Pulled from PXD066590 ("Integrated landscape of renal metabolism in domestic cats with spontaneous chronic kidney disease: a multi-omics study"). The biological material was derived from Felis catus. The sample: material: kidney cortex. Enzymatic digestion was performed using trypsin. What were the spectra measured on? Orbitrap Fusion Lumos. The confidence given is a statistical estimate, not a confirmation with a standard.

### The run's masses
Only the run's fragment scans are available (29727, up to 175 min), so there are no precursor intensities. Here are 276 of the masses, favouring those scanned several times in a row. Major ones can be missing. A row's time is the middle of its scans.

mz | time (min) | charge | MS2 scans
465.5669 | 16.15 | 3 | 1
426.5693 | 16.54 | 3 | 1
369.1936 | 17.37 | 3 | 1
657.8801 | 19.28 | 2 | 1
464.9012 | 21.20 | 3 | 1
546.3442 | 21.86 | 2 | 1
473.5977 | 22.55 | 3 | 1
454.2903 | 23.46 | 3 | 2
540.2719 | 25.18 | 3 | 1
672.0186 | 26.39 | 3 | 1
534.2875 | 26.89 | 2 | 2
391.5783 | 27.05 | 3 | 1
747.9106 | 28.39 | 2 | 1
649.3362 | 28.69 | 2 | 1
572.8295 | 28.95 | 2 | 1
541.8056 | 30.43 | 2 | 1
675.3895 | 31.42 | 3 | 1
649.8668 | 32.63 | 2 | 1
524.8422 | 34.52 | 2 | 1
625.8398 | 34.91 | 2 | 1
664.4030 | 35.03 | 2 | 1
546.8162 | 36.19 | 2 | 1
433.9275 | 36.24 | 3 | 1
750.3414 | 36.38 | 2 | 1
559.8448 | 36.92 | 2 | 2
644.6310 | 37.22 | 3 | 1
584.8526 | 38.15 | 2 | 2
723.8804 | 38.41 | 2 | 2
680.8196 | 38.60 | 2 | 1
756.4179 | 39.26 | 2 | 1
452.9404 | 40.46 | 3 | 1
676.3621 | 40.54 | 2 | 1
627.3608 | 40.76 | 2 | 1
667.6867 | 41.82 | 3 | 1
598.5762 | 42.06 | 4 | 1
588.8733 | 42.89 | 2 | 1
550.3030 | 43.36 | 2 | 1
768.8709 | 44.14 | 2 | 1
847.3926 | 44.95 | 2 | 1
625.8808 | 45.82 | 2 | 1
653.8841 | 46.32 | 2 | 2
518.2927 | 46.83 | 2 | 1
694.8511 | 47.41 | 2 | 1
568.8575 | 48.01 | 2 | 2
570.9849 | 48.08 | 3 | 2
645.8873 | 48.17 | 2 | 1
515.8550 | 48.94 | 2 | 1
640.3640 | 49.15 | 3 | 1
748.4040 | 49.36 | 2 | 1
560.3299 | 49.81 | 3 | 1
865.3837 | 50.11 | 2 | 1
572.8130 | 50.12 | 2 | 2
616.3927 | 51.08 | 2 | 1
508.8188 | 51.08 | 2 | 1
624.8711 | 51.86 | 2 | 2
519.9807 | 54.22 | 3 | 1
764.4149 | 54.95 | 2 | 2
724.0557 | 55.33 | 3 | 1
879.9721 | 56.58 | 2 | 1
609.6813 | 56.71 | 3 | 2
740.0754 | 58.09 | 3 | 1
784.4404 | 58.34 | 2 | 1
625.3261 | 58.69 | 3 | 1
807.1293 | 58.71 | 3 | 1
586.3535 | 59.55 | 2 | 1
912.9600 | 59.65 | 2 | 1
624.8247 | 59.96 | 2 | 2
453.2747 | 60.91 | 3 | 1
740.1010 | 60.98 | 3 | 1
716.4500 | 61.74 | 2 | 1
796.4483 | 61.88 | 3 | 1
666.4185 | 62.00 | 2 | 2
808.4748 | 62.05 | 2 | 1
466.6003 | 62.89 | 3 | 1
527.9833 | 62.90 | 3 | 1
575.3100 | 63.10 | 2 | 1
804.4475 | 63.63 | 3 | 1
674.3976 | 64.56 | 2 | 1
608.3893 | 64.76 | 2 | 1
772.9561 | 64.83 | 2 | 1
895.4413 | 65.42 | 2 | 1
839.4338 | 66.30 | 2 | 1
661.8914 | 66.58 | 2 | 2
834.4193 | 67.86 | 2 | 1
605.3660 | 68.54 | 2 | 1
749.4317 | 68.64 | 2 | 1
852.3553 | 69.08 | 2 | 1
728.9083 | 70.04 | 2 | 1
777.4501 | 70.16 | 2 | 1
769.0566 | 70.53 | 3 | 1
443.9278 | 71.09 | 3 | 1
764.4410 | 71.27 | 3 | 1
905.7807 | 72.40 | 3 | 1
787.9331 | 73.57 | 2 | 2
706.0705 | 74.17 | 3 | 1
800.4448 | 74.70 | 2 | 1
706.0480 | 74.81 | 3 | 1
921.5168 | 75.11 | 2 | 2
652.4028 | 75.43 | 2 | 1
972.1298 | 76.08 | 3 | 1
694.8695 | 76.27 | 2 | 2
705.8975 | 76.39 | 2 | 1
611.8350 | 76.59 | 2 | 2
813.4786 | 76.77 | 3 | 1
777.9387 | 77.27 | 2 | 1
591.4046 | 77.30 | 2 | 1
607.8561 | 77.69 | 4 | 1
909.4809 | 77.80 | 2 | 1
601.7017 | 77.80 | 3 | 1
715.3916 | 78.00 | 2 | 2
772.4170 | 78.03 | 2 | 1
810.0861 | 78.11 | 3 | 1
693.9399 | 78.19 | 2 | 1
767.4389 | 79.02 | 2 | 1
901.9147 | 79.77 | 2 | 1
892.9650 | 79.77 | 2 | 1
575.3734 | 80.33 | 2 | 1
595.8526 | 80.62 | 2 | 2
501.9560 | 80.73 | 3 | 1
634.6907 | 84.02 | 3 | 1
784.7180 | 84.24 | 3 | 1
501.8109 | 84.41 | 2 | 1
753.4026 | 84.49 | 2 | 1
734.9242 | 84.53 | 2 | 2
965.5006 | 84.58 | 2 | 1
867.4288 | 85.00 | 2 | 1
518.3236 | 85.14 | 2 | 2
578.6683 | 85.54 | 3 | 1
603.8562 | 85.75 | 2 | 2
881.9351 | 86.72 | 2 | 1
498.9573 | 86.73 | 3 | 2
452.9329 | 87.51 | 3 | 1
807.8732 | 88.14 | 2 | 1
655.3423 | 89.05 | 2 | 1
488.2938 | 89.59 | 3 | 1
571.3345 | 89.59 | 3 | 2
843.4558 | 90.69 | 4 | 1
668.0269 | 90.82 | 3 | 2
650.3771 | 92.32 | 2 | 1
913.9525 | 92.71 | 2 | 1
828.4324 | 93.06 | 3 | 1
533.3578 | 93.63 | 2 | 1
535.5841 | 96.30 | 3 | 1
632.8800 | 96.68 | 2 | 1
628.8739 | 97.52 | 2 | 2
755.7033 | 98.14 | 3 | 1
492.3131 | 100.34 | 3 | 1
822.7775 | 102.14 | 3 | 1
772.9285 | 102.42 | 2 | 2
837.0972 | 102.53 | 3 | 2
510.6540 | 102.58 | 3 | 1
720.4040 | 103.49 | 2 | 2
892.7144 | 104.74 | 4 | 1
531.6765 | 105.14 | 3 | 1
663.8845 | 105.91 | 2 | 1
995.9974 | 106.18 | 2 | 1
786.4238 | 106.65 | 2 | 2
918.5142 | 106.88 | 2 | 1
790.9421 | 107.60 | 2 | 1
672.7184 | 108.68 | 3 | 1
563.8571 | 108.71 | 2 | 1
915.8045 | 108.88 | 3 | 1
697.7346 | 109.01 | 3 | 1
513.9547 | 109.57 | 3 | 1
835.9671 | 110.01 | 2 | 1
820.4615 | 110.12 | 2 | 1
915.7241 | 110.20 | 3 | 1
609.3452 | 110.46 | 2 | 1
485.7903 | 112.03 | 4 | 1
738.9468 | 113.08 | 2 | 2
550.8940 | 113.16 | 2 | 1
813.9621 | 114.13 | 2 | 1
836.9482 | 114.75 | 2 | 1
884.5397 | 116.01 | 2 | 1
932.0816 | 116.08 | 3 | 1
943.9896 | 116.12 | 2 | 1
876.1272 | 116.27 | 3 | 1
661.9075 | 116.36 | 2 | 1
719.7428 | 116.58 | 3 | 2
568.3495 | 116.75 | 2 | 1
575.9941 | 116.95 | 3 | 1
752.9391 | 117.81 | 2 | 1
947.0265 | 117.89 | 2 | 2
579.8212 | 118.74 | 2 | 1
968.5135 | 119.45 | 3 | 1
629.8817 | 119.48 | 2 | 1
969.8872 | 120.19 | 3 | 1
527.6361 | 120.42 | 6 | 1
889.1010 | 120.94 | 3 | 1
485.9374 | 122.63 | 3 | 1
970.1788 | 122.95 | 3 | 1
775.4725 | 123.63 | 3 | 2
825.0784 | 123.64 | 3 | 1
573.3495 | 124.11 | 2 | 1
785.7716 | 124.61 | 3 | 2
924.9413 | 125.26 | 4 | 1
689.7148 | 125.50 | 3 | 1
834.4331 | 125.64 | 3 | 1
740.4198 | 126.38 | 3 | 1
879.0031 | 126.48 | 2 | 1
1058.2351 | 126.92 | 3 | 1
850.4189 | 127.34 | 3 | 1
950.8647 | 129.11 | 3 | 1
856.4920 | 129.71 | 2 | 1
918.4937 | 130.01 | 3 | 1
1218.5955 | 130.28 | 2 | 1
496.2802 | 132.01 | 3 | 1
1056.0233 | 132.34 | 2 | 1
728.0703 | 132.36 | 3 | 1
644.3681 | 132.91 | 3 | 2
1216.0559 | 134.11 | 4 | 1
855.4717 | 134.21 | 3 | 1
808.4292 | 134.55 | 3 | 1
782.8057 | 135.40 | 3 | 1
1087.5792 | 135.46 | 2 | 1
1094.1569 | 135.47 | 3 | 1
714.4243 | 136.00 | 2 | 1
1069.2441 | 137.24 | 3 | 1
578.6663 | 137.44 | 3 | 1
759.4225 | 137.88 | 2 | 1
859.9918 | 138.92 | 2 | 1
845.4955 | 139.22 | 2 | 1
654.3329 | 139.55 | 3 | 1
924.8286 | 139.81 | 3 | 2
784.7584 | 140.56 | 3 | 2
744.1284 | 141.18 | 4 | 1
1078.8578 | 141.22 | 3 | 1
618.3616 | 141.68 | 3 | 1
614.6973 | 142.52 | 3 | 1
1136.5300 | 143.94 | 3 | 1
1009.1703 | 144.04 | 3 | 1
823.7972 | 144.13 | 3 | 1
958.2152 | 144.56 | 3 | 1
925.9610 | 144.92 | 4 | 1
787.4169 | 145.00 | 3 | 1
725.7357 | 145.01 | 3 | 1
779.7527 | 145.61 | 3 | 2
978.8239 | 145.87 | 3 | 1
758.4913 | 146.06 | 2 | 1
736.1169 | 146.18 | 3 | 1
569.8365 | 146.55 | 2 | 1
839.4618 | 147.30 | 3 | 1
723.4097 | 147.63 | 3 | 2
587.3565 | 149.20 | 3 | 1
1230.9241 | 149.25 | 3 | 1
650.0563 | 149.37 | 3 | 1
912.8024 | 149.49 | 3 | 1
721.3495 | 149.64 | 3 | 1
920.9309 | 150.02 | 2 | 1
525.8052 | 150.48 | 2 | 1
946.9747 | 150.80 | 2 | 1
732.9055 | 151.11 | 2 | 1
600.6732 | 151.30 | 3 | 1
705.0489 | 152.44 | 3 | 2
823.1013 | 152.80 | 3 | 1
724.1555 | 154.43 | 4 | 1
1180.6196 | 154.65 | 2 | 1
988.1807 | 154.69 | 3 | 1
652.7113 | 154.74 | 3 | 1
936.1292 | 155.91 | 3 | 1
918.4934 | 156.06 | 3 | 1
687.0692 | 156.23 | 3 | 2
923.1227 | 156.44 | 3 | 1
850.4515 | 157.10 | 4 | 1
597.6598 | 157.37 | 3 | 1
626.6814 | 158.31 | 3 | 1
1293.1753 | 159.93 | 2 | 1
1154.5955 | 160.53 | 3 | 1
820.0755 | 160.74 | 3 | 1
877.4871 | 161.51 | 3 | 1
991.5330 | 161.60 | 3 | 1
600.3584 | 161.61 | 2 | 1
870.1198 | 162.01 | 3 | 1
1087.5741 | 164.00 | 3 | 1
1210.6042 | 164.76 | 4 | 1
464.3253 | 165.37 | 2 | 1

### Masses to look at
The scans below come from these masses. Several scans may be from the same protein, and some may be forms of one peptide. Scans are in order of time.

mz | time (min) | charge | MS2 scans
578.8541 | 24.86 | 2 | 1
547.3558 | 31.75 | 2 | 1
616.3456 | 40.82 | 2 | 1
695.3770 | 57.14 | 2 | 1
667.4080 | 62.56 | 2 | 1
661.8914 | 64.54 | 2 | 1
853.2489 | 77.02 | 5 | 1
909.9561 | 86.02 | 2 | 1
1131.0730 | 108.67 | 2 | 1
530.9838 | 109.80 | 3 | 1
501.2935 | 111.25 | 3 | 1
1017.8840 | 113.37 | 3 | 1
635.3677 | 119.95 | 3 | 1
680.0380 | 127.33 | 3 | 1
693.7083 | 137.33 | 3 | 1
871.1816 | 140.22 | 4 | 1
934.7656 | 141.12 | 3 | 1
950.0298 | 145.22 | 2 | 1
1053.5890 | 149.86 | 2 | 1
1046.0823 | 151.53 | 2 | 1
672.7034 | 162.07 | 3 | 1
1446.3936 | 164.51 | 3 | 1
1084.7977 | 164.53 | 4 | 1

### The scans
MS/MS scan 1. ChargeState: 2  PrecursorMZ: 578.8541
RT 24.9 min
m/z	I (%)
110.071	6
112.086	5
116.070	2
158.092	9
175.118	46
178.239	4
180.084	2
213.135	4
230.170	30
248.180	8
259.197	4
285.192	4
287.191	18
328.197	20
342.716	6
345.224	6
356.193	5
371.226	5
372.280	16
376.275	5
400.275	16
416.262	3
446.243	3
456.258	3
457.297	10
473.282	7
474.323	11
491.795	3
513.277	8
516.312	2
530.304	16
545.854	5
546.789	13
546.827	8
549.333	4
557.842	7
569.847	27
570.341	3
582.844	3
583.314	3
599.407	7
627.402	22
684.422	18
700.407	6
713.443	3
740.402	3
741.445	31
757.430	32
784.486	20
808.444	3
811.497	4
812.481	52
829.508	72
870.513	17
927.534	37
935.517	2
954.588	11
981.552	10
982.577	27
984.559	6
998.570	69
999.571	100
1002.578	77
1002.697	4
Assigned peaks: 175.118 is y1, 757.430 is y8, 230.170 is cleaved tag, 982.577 is b9, 569.847 is precursor-H2O²⁺, 287.191 is b1, 684.422 is b6, 870.513 is y9, 372.280 is a2, 400.275 is b2, 954.588 is a9, 158.092 is y1-NH3, 473.282 is y4, 112.086 is imm R-NH3, 259.197 is a1, 570.341 is precursor-NH3²⁺, 740.402 is y8-NH3, 456.258 is y4-NH3
Proposed peptide: [TMT6plex]-GLVGGAVAQR, 20%; [TMT6plex]-GLVGAGVAQR, 15%
Source protein: MRH domain-containing protein (M6PR, A0ABI7ZR65), if the peptide is right

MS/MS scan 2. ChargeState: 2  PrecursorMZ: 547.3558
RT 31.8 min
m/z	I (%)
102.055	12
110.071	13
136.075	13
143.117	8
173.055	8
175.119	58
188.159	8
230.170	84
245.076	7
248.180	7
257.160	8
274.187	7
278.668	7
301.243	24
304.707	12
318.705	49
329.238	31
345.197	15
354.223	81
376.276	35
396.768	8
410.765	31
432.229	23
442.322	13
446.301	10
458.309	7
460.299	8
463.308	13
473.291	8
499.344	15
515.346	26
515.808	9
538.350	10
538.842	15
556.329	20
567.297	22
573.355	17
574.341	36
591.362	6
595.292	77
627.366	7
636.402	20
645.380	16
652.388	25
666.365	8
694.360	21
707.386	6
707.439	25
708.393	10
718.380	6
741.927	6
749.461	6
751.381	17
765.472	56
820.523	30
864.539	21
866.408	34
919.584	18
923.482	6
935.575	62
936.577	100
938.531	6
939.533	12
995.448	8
Assigned peaks: 230.170 is cleaved tag, 354.223 is b5²⁺, 175.119 is y1, 765.472 is y7, 318.705 is b4²⁺, 329.238 is b1, 410.765 is b6²⁺, 820.523 is b6, 652.388 is y6, 707.439 is b5, 301.243 is a1, 636.402 is b4, 919.584 is b7, 538.842 is precursor-NH3²⁺, 499.344 is b3, 110.071 is imm H, 442.322 is b2, 538.350 is precursor-H2O²⁺, 257.160 is y2-NH3, 460.299 is b7²⁺, 458.309 is y4, 274.187 is y2
Proposed peptide: [TMT6plex]-VLGHALVR, 98%
Source protein: Acyl-coenzyme A oxidase (ACOX3, A0ABI7Z2U2)

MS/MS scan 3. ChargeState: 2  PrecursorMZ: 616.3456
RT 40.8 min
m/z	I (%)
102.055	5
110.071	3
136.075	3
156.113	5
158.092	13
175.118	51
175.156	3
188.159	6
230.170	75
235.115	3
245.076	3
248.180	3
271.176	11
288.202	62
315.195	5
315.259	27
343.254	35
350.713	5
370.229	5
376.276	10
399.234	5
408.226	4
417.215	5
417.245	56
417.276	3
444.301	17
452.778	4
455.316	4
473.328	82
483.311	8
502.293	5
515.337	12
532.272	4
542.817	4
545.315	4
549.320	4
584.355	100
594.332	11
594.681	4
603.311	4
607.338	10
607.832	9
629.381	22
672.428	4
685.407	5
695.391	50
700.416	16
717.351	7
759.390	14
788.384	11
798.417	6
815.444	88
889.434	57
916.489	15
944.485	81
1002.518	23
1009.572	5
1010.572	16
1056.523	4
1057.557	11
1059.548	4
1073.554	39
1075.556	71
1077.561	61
Assigned peaks: 815.444 is b6, 944.485 is b7, 230.170 is cleaved tag, 288.202 is y2, 889.434 is y8, 417.245 is y3, 175.118 is y1, 343.254 is b1, 315.259 is a1, 629.381 is b4, 444.301 is b2, 700.416 is b5, 916.489 is a7, 158.092 is y1-NH3, 515.337 is b3, 788.384 is y7, 271.176 is y2-NH3, 607.338 is precursor-H2O²⁺, 607.832 is precursor-NH3²⁺, 717.351 is y6, 798.417 is b6-NH3, 399.234 is y3-H2O, 102.055 is imm E, 532.272 is y4, 603.311 is y5, 245.076 is internal-DE
Proposed peptide: [TMT6plex]-ITANADELR, 99%
Source protein: Apolipoprotein A-IV (APOA4, M3W955)

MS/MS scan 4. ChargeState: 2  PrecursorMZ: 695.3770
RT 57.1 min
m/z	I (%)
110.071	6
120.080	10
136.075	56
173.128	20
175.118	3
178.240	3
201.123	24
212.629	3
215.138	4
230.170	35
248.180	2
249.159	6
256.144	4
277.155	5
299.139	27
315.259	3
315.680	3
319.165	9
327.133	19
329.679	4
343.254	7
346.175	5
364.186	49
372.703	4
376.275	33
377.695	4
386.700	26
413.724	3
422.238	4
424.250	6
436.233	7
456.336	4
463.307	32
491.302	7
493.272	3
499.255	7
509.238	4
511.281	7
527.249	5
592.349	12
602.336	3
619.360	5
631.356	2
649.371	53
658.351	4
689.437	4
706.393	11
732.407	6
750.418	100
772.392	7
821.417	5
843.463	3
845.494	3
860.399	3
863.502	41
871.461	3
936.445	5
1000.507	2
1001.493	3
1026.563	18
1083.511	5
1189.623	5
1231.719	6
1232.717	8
Assigned peaks: 750.418 is y5, 136.075 is imm Y, 649.371 is y4, 364.186 is b3, 863.502 is y6, 230.170 is cleaved tag, 376.275 is y1, 463.307 is y2, 299.139 is internal-YY-CO, 201.123 is b2, 173.128 is a2, 327.133 is internal-YY, 1026.563 is y7, 592.349 is y3, 499.255 is a4, 249.159 is internal-IY-CO, 732.407 is y5-H2O, 1189.623 is y8, 277.155 is internal-IY, 527.249 is b4, 346.175 is b3-H2O, 215.138 is internal-IT, 509.238 is b4-H2O, 845.494 is y6-H2O, 631.356 is y4-H2O
Proposed peptide: SIYYITGESK[TMT6plex], 99%
Source protein: Histidine kinase/HSP90-like ATPase domain-containing protein (HSP90AB1, A0ABI7XV76)

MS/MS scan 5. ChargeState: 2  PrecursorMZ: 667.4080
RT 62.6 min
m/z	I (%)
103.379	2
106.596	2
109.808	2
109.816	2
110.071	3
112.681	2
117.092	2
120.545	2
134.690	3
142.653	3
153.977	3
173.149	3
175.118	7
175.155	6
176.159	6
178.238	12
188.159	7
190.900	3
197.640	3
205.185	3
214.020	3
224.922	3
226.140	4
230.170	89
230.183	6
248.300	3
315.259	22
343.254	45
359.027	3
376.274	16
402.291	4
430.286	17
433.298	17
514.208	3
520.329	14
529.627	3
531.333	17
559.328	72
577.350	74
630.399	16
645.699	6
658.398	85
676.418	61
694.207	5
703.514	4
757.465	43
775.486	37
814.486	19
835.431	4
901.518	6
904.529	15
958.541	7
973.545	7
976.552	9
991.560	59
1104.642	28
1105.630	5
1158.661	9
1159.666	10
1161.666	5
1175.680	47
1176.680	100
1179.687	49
Assigned peaks: 230.170 is cleaved tag, 658.398 is b4, 577.350 is y4, 559.328 is b3, 676.418 is y5, 991.560 is y8, 343.254 is b1, 757.465 is b5, 775.486 is y6, 315.259 is a1, 814.486 is b6, 430.286 is b2, 433.298 is y2, 531.333 is a3, 376.274 is y1, 630.399 is a4, 904.529 is y7, 520.329 is y3, 973.545 is y8-H2O, 958.541 is b8, 901.518 is b7, 402.291 is a2
Proposed peptide: [TMT6plex]-LSEVVGSGK[TMT6plex], 99%
Source protein: Dihydrolipoamide acetyltransferase component of pyruvate dehydrogenase complex (DBT, A0ABI7YYP4)

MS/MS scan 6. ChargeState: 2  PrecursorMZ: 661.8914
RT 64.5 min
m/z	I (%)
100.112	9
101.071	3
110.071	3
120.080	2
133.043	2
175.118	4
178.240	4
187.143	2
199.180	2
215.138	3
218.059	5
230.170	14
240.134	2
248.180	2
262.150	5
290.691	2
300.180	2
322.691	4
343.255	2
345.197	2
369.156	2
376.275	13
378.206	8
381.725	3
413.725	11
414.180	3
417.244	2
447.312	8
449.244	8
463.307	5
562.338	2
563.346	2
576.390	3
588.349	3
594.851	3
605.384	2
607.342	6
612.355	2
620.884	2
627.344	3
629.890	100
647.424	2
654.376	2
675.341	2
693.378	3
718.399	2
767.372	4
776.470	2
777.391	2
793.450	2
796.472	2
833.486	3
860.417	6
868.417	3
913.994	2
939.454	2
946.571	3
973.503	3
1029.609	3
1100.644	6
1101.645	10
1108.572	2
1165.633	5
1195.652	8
Assigned peaks: 629.890 is precursor-CH4SO²⁺, 230.170 is cleaved tag, 376.275 is y1, 463.307 is y2, 833.486 is y6, 576.390 is y3, 946.571 is y7, 417.244 is y6²⁺, 776.470 is y5, 647.424 is y4, 796.472 is b6-CH4SO, 612.355 is b4-CH4SO
Proposed peptide: [TMT6plex]-M[Oxidation]LGEALSK[TMT6plex], 90%
Source protein: Prohibitin (PHB2, A0ABI7YQ03)

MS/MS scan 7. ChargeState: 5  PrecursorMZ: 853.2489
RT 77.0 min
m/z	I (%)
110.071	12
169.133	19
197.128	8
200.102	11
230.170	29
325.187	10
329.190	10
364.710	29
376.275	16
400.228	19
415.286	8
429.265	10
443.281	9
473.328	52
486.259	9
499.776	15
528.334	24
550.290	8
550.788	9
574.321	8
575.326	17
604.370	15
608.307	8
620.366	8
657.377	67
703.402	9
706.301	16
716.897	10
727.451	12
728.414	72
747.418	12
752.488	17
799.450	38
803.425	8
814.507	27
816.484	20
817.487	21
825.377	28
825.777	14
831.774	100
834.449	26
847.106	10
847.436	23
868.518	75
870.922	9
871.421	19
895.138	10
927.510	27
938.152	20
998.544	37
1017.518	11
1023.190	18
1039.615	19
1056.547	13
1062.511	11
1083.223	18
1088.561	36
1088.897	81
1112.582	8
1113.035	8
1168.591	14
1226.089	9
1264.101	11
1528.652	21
Assigned peaks: no assignments
Proposed peptide: not identified

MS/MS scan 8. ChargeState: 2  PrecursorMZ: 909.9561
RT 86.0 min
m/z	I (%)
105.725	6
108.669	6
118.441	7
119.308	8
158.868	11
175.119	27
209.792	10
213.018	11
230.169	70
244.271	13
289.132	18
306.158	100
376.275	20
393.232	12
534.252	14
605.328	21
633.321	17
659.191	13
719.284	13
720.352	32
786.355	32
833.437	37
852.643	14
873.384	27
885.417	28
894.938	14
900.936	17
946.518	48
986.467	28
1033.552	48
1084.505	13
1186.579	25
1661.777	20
Assigned peaks: 306.158 is y2, 230.169 is cleaved tag, 946.518 is b7, 1033.552 is b8, 833.437 is b6, 720.352 is b5, 786.355 is y8, 986.467 is y10, 873.384 is y9, 175.119 is y1, 1186.579 is y12, 605.328 is a4, 289.132 is y2-NH3, 633.321 is b4, 534.252 is b3
Proposed peptide: [TMT6plex]-GSC[Carbamidomethyl]VSLLSPGPGGDMR, 99%
Source protein: Endoglin (ENG, A0ABI8ALR9)

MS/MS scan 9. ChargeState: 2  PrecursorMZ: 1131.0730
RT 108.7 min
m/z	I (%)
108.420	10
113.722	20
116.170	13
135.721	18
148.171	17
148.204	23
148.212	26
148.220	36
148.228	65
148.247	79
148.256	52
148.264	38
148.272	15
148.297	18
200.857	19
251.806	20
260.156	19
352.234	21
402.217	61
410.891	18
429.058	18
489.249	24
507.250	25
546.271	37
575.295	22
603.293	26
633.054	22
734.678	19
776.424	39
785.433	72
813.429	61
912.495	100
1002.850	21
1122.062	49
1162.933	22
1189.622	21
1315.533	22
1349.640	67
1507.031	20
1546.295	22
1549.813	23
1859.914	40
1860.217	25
Assigned peaks: 912.495 is b8, 785.433 is a7, 1349.640 is y14, 402.217 is b2, 813.429 is b7, 1122.062 is precursor-H2O²⁺, 1859.914 is y20, 776.424 is y8, 546.271 is b4, 603.293 is b5, 507.250 is y5, 489.249 is b3, 575.295 is a5, 1189.622 is y13
Proposed peptide: [TMT6plex]-GDSGGPLVC[Carbamidomethyl]GGVAEAVVTSGSR, 90%
Source protein: Complement factor D (MPP2, A0ABI8A748)

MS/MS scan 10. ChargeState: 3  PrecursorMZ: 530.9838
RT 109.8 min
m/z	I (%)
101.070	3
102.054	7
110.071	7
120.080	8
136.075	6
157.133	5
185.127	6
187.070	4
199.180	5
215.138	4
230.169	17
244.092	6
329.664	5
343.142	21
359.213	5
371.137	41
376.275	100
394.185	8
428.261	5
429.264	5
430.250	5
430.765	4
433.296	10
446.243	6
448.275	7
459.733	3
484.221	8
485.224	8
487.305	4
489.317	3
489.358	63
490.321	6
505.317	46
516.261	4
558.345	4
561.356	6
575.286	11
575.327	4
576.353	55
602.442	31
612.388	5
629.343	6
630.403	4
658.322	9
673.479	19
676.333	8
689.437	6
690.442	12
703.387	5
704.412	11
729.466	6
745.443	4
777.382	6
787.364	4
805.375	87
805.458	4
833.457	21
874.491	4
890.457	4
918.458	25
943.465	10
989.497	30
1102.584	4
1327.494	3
Assigned peaks: 376.275 is y1, 805.375 is b5, 489.358 is y2, 602.442 is y3, 989.497 is b7, 918.458 is b6, 673.479 is y4, 230.169 is cleaved tag, 575.286 is b3, 658.322 is b4-H2O, 676.333 is b4, 102.054 is imm E, 185.127 is internal-LA, 777.382 is a5, 446.243 is b2, 359.213 is b1, 157.133 is internal-LA-CO, 787.364 is b5-H2O, 1102.584 is b8
Proposed peptide: [TMT6plex]-ESETELALLK[TMT6plex], 99%
Source protein: MRH domain-containing protein (M6PR, A0ABI7ZR65)

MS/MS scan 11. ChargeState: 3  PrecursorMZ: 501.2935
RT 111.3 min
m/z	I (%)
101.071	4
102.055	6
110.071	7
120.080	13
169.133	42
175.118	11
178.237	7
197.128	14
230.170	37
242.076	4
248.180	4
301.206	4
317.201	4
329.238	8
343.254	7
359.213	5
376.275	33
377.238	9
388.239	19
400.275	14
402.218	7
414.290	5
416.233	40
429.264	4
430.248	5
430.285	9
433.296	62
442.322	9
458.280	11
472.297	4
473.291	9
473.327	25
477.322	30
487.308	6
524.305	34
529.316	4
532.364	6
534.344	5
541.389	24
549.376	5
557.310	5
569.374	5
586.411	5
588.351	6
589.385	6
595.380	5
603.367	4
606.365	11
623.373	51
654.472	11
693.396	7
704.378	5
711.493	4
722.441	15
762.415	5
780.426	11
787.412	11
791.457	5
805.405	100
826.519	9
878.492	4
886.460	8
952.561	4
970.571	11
Assigned peaks: 623.373 is b3, 230.170 is cleaved tag, 524.305 is b2, 376.275 is y1, 477.322 is y2, 722.441 is b4, 120.080 is imm F, 780.426 is y5, 606.365 is y3, 377.238 is b1, 693.396 is y4, 102.055 is imm E, 588.351 is y3-H2O, 762.415 is y5-H2O, 595.380 is a3, 791.457 is b5-H2O, 878.492 is b6-H2O
Proposed peptide: [TMT6plex]-FFVVSSETK[TMT6plex], 99%
Source protein: Ig-like domain-containing protein (A0ABI8AEV8)

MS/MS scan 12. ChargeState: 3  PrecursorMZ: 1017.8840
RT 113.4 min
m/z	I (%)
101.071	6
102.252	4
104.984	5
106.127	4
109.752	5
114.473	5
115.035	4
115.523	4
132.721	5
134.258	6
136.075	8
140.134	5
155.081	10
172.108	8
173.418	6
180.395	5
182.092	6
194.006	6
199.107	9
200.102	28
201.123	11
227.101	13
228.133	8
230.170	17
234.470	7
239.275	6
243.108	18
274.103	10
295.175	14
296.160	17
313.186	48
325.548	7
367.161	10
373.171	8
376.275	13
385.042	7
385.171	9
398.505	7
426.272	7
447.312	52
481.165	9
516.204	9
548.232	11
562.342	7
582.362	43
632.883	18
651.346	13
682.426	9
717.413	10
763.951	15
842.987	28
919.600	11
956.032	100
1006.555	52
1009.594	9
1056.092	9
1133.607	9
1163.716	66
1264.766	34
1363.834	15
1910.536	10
Assigned peaks: 956.032 is y13²⁺, 1163.716 is y6, 1006.555 is y14²⁺, 447.312 is y2, 313.186 is b3, 582.362 is y6²⁺, 1264.766 is y7, 842.987 is y11²⁺, 200.102 is b2, 632.883 is y7²⁺, 243.108 is internal-NQ, 230.170 is cleaved tag, 296.160 is b3-NH3, 1363.834 is y8, 763.951 is y9²⁺, 295.175 is b3-H2O, 651.346 is b6-NH3, 376.275 is y1, 227.101 is internal-PE, 919.600 is y4, 548.232 is internal-PEGTY, 201.123 is internal-VT, 274.103 is internal-TGD, 717.413 is internal-PFK[TMT6plex]D, 385.171 is internal-TPEG, 1056.092 is y15²⁺, 199.107 is internal-TP, 682.426 is y8²⁺, 1133.607 is y17-NH3²⁺, 373.171 is internal-TGDV, 172.108 is a2, 228.133 is internal-LN, 136.075 is imm Y, 562.342 is y3, 426.272 is b4, 182.092 is b2-H2O, 101.071 is a1
Proposed peptide: QALLNQTGDVTPEGTYVTPFK[TMT6plex]DAK[TMT6plex], 99%
Source protein: Acyl-coenzyme A oxidase (ACOX3, A0ABI7Z2U2)

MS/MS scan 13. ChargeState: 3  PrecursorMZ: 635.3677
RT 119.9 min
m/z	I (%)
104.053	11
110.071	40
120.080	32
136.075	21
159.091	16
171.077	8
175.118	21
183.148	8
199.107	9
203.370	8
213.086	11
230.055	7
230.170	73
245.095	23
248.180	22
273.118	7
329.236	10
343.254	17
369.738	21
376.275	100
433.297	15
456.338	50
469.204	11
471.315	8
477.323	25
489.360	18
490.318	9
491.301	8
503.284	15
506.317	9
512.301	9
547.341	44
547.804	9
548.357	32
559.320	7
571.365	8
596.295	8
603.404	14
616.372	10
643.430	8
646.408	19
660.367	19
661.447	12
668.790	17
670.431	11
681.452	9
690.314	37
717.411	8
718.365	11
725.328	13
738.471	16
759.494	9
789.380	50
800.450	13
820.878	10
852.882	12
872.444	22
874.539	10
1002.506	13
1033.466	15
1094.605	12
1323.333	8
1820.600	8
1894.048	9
Assigned peaks: 376.275 is y1, 230.170 is cleaved tag, 456.338 is b2, 548.357 is y3, 477.323 is y2, 343.254 is b1, 738.471 is b5, 1094.605 is b9-H2O, 661.447 is y4, 104.053 is imm M, 469.204 is internal-PQGAD, 681.452 is b4, 643.430 is y4-H2O
Proposed peptide: [TMT6plex]-LIPQGADSTMLATK[TMT6plex], 99%
Source protein: Nucleoporin Nup159/Nup146 N-terminal domain-containing protein (NUP214, A0ABI8AQ37)

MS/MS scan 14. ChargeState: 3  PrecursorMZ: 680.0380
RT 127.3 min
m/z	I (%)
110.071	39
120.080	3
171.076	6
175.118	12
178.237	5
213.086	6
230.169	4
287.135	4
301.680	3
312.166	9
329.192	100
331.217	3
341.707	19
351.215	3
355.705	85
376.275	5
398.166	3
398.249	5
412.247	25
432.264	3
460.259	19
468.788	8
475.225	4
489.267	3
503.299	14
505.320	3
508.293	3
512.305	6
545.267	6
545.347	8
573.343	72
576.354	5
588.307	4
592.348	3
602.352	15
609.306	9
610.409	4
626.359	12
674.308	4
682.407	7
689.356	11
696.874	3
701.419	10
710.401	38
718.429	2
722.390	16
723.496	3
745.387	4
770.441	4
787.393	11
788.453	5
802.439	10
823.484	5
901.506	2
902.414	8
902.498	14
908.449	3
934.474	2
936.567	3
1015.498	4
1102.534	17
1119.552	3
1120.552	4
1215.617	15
Assigned peaks: 329.192 is y3, 355.705 is b4²⁺, 573.343 is b3, 110.071 is imm H, 710.401 is b4, 412.247 is b5²⁺, 460.259 is b2, 1102.534 is y10, 1215.617 is y11, 503.299 is b7-H2O²⁺, 175.118 is y1, 626.359 is b9²⁺, 787.393 is y7, 312.166 is y3-NH3, 545.347 is a3, 902.414 is y8, 468.788 is b6²⁺, 682.407 is a4, 512.305 is b7²⁺, 213.086 is internal-DP, 545.267 is y5, 823.484 is b5, 230.169 is cleaved tag, 674.308 is y6, 1015.498 is y9, 432.264 is a2, 936.567 is b6, 331.217 is b1
Proposed peptide: [TMT6plex]-TELHILSLDLETDPGR, 99%
Source protein: Ig-like domain-containing protein (A0ABI8AEV8)

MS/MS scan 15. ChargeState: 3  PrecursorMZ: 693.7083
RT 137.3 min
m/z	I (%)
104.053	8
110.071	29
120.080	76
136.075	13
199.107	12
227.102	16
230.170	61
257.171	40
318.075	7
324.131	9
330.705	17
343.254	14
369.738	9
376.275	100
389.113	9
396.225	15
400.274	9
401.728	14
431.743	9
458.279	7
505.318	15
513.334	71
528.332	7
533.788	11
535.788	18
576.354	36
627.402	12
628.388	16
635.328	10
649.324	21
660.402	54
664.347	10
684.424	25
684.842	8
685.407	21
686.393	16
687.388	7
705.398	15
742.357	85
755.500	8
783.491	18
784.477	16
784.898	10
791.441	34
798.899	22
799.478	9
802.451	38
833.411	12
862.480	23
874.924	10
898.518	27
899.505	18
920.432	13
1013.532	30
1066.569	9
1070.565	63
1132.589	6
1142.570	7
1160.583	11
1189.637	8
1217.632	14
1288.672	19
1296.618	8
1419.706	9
Assigned peaks: 376.275 is y1, 120.080 is imm F, 513.334 is y2, 1070.565 is b9, 230.170 is cleaved tag, 660.402 is y3, 257.171 is y2²⁺, 791.441 is y4, 110.071 is imm H, 898.518 is b7, 684.424 is b5, 862.480 is y5, 1288.672 is b11, 783.491 is b6, 330.705 is y3²⁺, 396.225 is y4²⁺, 343.254 is b1, 1217.632 is b10, 627.402 is b4, 533.788 is y7²⁺, 400.274 is b2, 1419.706 is b12, 1066.569 is y7, 431.743 is y5²⁺, 1296.618 is y9, 755.500 is a6, 104.053 is imm M, 1189.637 is a10
Proposed peptide: [TMT6plex]-LGLNGVDN[Deamidated]GFAMFHK[TMT6plex], 75%; [TMT6plex]-LGLN[Deamidated]GVDNGFAMFHK[TMT6plex], 20%
Source protein: Acyl-coenzyme A oxidase (ACOX3, A0ABI7Z2U2)

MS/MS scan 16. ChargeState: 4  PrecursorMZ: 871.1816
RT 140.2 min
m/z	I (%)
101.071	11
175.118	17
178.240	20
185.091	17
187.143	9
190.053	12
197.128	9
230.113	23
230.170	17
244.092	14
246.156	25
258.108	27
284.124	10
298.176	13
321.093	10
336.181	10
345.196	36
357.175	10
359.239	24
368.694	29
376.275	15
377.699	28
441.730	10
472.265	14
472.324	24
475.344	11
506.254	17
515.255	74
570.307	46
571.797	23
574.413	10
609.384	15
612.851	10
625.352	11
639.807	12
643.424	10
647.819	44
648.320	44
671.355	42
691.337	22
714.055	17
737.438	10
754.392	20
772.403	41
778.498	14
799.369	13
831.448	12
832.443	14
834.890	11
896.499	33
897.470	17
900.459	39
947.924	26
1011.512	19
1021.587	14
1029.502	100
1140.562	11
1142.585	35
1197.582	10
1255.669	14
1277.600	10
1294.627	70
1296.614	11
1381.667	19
Assigned peaks: 1029.502 is b7, 1294.627 is y11, 570.307 is b3, 648.320 is y11²⁺+i, 647.819 is y11²⁺, 671.355 is b4, 772.403 is b5, 900.459 is b6, 345.196 is b1, 1142.585 is b8, 258.108 is internal-QE, 947.924 is y17-NH3²⁺, 246.156 is y2, 359.239 is y3, 472.324 is y4, 230.113 is internal-QT, 691.337 is y12²⁺, 754.392 is b5-H2O, 1381.667 is y12, 1011.512 is y8, 897.470 is y7, 185.091 is internal-SP, 175.118 is y1, 230.170 is cleaved tag, 609.384 is y5, 244.092 is internal-QD, 1255.669 is b9, 799.369 is y14²⁺, 834.890 is y15²⁺, 1140.562 is y9, 101.071 is imm Q, 357.175 is internal-LQD, 284.124 is internal-PGE, 737.438 is y6, 1197.582 is y10, 1277.600 is y11-NH3
Proposed peptide: [TMT6plex]-DPQTTQELLTTLQDASESPGENC[Carbamidomethyl]QHLLAR, 99%
Source protein: Tetratricopeptide repeat protein 38 (TTC38, A0ABI8A2M0)

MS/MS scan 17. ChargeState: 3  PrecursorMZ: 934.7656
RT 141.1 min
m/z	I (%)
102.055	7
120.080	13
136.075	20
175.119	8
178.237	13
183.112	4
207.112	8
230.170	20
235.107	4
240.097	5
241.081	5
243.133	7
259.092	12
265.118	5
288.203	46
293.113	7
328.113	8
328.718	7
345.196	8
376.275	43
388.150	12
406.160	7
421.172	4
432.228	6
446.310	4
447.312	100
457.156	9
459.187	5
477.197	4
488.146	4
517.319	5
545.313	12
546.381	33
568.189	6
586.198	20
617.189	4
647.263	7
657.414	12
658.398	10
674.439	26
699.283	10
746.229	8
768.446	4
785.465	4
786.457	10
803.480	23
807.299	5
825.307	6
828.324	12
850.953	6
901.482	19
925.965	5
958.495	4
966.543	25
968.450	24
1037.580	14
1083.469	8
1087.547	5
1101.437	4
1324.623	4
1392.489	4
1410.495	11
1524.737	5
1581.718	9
Assigned peaks: 447.312 is y2, 376.275 is y1, 546.381 is y3, 674.439 is y4, 966.543 is y6, 803.480 is y5, 230.170 is cleaved tag, 136.075 is imm Y, 586.198 is internal-PDDEE, 1037.580 is y7, 120.080 is imm F, 388.150 is b3-H2O, 657.414 is y4-NH3, 259.092 is b2, 1410.495 is b12, 699.283 is internal-PDDEEI, 786.457 is y5-NH3, 457.156 is internal-PDDE, 207.112 is internal-AY-CO, 328.113 is internal-PDD, 102.055 is a1, 243.133 is internal-EI, 406.160 is b3, 647.263 is b6-H2O, 293.113 is internal-YE, 825.307 is b7, 459.187 is b4-H2O, 241.081 is b2-H2O, 807.299 is b7-H2O, 265.118 is internal-YE-CO, 488.146 is internal-C[Carbamidomethyl]PDD, 235.107 is internal-AY, 421.172 is internal-YEQ, 1392.489 is b12-H2O, 785.465 is y5-H2O, 477.197 is b4
Proposed peptide: EEFASTC[Carbamidomethyl]PDDEEIELAYEQVAK[TMT6plex], 99%
Source protein: Chloride intracellular channel protein (CLIC1, A0ABI7Y7D5)

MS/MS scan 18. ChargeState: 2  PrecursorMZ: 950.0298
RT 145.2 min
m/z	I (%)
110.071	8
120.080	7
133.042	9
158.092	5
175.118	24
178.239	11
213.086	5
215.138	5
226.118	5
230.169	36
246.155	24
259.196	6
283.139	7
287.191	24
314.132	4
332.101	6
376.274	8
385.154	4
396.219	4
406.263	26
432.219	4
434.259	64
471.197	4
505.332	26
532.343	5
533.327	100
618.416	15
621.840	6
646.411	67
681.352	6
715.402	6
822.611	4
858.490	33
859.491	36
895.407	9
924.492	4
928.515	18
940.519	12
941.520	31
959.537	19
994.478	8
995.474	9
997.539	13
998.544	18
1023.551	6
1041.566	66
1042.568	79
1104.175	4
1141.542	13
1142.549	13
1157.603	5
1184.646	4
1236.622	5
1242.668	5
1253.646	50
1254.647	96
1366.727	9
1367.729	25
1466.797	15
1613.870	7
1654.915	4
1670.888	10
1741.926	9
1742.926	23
Assigned peaks: 533.327 is b3, 1042.568 is y10+i, 646.411 is b4, 1041.566 is y10, 434.259 is b2, 1253.646 is y12, 230.169 is cleaved tag, 858.490 is b6, 941.520 is precursor-NH3²⁺, 406.263 is a2, 505.332 is a3, 175.118 is y1, 287.191 is b1, 246.155 is y2, 959.537 is b7, 618.416 is a4, 940.519 is y9, 1366.727 is y13, 283.139 is internal-PQG, 120.080 is imm F, 1023.551 is y10-H2O, 715.402 is y7, 259.196 is a1, 1236.622 is y12-NH3, 226.118 is internal-PQ, 213.086 is internal-PD, 158.092 is y1-NH3, 314.132 is internal-PDT, 432.219 is y4, 1184.646 is b9
Proposed peptide: [TMT6plex]-GFVLPDTPQGLLGEAR, 99%
Source protein: Endoglin (ENG, A0ABI8ALR9)

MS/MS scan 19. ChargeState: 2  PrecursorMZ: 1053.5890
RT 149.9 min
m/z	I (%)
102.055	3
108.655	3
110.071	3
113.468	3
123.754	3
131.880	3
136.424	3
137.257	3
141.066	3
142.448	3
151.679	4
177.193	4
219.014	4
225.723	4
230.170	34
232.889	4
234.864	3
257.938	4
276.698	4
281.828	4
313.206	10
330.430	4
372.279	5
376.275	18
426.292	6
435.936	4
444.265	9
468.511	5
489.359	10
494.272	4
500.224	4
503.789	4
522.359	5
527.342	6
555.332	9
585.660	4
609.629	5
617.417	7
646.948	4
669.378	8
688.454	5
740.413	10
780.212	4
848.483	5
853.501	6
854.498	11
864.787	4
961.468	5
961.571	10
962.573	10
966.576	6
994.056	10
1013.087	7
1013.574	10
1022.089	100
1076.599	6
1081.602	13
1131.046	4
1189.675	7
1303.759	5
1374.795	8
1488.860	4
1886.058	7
Assigned peaks: 230.170 is cleaved tag, 376.275 is y1, 1081.602 is b8-CH4SO, 962.573 is y6+i, 740.413 is b5-CH4SO, 961.571 is y6, 489.359 is y2, 555.332 is b3-CH4SO, 669.378 is b4-CH4SO, 1189.675 is y8, 617.417 is y3, 426.292 is b2-CH4SO, 853.501 is b6-CH4SO, 1076.599 is y7, 966.576 is b7-CH4SO, 688.454 is y4, 848.483 is y5, 102.055 is imm E
Proposed peptide: [TMT6plex]-M[Oxidation]IENAILDLC[Carbamidomethyl]AQLK[TMT6plex], 99%
Source protein: Acyl-coenzyme A oxidase (ACOX3, A0ABI7Z2U2)

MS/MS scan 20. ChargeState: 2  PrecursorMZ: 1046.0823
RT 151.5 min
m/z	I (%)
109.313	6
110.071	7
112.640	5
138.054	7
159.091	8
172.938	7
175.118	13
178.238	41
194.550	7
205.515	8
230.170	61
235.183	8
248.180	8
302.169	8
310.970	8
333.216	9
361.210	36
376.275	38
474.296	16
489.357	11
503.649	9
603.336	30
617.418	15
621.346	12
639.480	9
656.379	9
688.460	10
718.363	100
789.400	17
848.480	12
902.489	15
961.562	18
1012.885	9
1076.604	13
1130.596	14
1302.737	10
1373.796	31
Compared with scan 19, the neutral mass is about 15.01 Da lighter. Recurring here: that scan's y1, y2, y3, y4, y5, y6 and y7.
Assigned peaks: 718.363 is b4, 230.170 is cleaved tag, 376.275 is y1, 361.210 is b1, 1373.796 is y10, 603.336 is b3, 961.562 is y6, 789.400 is b5, 474.296 is b2, 617.418 is y3, 902.489 is b6, 1130.596 is b8, 1076.604 is y7, 848.480 is y5, 489.357 is y2, 688.460 is y4, 333.216 is a1
Proposed peptide: [TMT6plex]-MIEN[Deamidated]AILDLC[Carbamidomethyl]AQLK[TMT6plex], 99%
Source protein: Acyl-coenzyme A oxidase (ACOX3, A0ABI7Z2U2)

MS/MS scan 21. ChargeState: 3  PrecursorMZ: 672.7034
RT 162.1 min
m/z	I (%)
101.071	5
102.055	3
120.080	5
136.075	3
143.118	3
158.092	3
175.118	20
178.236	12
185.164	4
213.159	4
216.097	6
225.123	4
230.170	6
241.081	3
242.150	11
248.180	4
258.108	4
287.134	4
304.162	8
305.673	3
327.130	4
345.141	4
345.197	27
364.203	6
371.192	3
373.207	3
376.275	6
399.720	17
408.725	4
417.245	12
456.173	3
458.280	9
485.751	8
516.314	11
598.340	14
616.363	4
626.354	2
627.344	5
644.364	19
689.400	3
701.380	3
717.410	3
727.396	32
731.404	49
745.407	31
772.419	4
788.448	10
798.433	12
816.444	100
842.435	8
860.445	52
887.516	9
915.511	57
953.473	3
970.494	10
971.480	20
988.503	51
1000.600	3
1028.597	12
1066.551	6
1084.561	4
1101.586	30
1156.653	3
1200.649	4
Assigned peaks: 816.444 is b5, 915.511 is b6, 860.445 is y7, 988.503 is y8, 731.404 is y6, 727.396 is b4-H2O, 745.407 is b4, 1101.586 is y9, 345.197 is b1, 971.480 is y8-NH3, 175.118 is y1, 644.364 is b3, 417.245 is y3, 798.433 is b5-H2O, 1028.597 is b7, 242.150 is internal-LQ, 516.314 is y4, 788.448 is a5, 970.494 is y8-H2O, 458.280 is b2, 887.516 is a6, 485.751 is y8-H2O²⁺, 304.162 is y2, 842.435 is y7-H2O, 216.097 is internal-SQ, 230.170 is cleaved tag, 101.071 is imm Q, 327.130 is internal-QES-H2O, 1200.649 is y10, 1084.561 is y9-NH3, 345.141 is internal-QES, 213.159 is internal-VL, 616.363 is a3, 258.108 is internal-QE, 287.134 is y2-NH3, 185.164 is internal-VL-CO, 371.192 is internal-LQE, 102.055 is imm E, 158.092 is y1-NH3, 717.410 is a4, 1156.653 is b8, 1000.600 is a7, 626.354 is b3-H2O
Proposed peptide: [TMT6plex]-N[Deamidated]LWTAVLQESQVLER, 99%
Source protein: Acyl-coenzyme A oxidase (ACOX3, A0ABI7Z2U2)

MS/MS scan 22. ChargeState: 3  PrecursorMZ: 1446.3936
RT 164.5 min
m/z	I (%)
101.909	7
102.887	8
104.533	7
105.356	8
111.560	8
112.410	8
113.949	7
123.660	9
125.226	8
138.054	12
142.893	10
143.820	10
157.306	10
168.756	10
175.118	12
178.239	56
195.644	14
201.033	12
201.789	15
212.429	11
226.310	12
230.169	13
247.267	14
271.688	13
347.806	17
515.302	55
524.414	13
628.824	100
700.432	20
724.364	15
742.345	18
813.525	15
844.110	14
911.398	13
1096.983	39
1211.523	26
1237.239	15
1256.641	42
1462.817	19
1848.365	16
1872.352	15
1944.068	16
Assigned peaks: 628.824 is b9²⁺, 515.302 is b3, 1256.641 is b9, 1096.983 is b17²⁺, 1211.523 is b19²⁺, 700.432 is y6, 1462.817 is y13, 813.525 is y7, 230.169 is cleaved tag, 175.118 is y1
Proposed peptide: [TMT6plex]-LGDLRNENDPNC[Carbamidomethyl]TYEGDNN[Deamidated]VLLQQTSGYLLGLLELR, 25%; [TMT6plex]-LGDLRNENDPNC[Carbamidomethyl]TYEGDNNVLLQQTSGYLLGLLELR picked at isotope +1, 20%; [TMT6plex]-LGDLRNENDPNC[Carbamidomethyl]TYEGDN[Deamidated]NVLLQQTSGYLLGLLELR, 10%
Source protein: Acyl-coenzyme A oxidase (ACOX3, A0ABI7Z2U2), if the peptide is right

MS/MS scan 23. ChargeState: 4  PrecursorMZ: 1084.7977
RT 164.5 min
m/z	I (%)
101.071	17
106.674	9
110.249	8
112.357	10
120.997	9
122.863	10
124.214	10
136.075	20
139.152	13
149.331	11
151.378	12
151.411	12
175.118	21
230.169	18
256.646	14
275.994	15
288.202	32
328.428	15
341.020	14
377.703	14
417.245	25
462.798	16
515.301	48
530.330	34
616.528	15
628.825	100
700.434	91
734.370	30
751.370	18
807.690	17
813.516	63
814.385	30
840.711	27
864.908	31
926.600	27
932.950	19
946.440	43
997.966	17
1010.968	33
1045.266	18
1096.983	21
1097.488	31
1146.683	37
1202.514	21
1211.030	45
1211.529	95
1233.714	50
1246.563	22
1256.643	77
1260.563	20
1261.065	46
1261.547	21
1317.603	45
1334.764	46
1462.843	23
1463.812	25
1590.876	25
Assigned peaks: 628.825 is b9²⁺, 1211.529 is b19²⁺+i, 700.434 is y6, 1256.643 is b9, 813.516 is y7, 1233.714 is y11, 515.301 is b3, 1334.764 is y12, 1261.065 is b20²⁺+i, 1211.030 is b19²⁺, 946.440 is b14²⁺, 1146.683 is y10, 530.330 is y4, 1010.968 is b15²⁺, 288.202 is y2, 1097.488 is b17²⁺+i, 864.908 is b13²⁺, 814.385 is b12²⁺, 734.370 is b11²⁺, 926.600 is y8, 417.245 is y3, 1590.876 is y14, 1202.514 is b19-NH3²⁺, 1096.983 is b17²⁺, 175.118 is y1, 136.075 is imm Y, 1260.563 is b20²⁺, 230.169 is cleaved tag, 101.071 is imm Q
Proposed peptide: [TMT6plex]-LGDLRNENDPNC[Carbamidomethyl]TYEGDNNVLLQQTSGYLLGLLELR, 99%
Source protein: Acyl-coenzyme A oxidase (ACOX3, A0ABI7Z2U2)

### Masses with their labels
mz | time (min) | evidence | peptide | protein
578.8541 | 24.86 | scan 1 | [TMT6plex]-GLVGGAVAQR (only a guess) | M6PR, if the peptide is right
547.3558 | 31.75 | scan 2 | [TMT6plex]-VLGHALVR | ACOX3
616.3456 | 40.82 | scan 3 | [TMT6plex]-ITANADELR | APOA4
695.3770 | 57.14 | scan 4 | SIYYITGESK[TMT6plex] | HSP90AB1
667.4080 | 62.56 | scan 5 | [TMT6plex]-LSEVVGSGK[TMT6plex] | DBT
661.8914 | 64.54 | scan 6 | [TMT6plex]-M[Oxidation]LGEALSK[TMT6plex] | PHB2
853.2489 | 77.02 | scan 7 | unassigned | -
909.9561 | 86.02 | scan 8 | [TMT6plex]-GSC[Carbamidomethyl]VSLLSPGPGGDMR | ENG
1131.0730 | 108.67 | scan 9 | [TMT6plex]-GDSGGPLVC[Carbamidomethyl]GGVAEAVVTSGSR | MPP2
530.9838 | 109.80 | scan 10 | [TMT6plex]-ESETELALLK[TMT6plex] | M6PR
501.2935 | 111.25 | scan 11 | [TMT6plex]-FFVVSSETK[TMT6plex] | Ig-like domain-containing protein (A0ABI8AEV8)
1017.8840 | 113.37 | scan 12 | QALLNQTGDVTPEGTYVTPFK[TMT6plex]DAK[TMT6plex] | ACOX3
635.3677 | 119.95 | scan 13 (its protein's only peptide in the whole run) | [TMT6plex]-LIPQGADSTMLATK[TMT6plex] | NUP214 (rests on one peptide)
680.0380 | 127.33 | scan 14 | [TMT6plex]-TELHILSLDLETDPGR | Ig-like domain-containing protein (A0ABI8AEV8)
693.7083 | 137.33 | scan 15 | [TMT6plex]-LGLNGVDN[Deamidated]GFAMFHK[TMT6plex] (site uncertain) | ACOX3
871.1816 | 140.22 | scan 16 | [TMT6plex]-DPQTTQELLTTLQDASESPGENC[Carbamidomethyl]QHLLAR | TTC38
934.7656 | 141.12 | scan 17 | EEFASTC[Carbamidomethyl]PDDEEIELAYEQVAK[TMT6plex] | CLIC1
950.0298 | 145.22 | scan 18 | [TMT6plex]-GFVLPDTPQGLLGEAR | ENG
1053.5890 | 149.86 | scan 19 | [TMT6plex]-M[Oxidation]IENAILDLC[Carbamidomethyl]AQLK[TMT6plex] | ACOX3
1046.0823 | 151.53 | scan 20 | [TMT6plex]-MIEN[Deamidated]AILDLC[Carbamidomethyl]AQLK[TMT6plex] | ACOX3
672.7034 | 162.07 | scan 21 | [TMT6plex]-N[Deamidated]LWTAVLQESQVLER | ACOX3
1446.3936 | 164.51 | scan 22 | [TMT6plex]-LGDLRNENDPNC[Carbamidomethyl]TYEGDNN[Deamidated]VLLQQTSGYLLGLLELR (only a guess) | ACOX3, if the peptide is right
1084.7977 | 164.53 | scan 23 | [TMT6plex]-LGDLRNENDPNC[Carbamidomethyl]TYEGDNNVLLQQTSGYLLGLLELR | ACOX3

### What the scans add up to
- Scans 2, 12, 15, 19, 20, 21 and 23: 6 peptides of Acyl-coenzyme A oxidase (ACOX3, A0ABI7Z2U2). These scans cover residues 85-92, 251-265, 271-294, 437-472, 621-634 and 665-679 of its 700 residues. Scan 22 may belong here too.
- Scans 8 and 18: 2 peptides of Endoglin (ENG, A0ABI8ALR9). These scans cover residues 514-529 and 739-754 of its 878 residues.
- Scans 11 and 14: 2 peptides of Ig-like domain-containing protein (A0ABI8AEV8). These scans cover residues 207-231 of its 349 residues.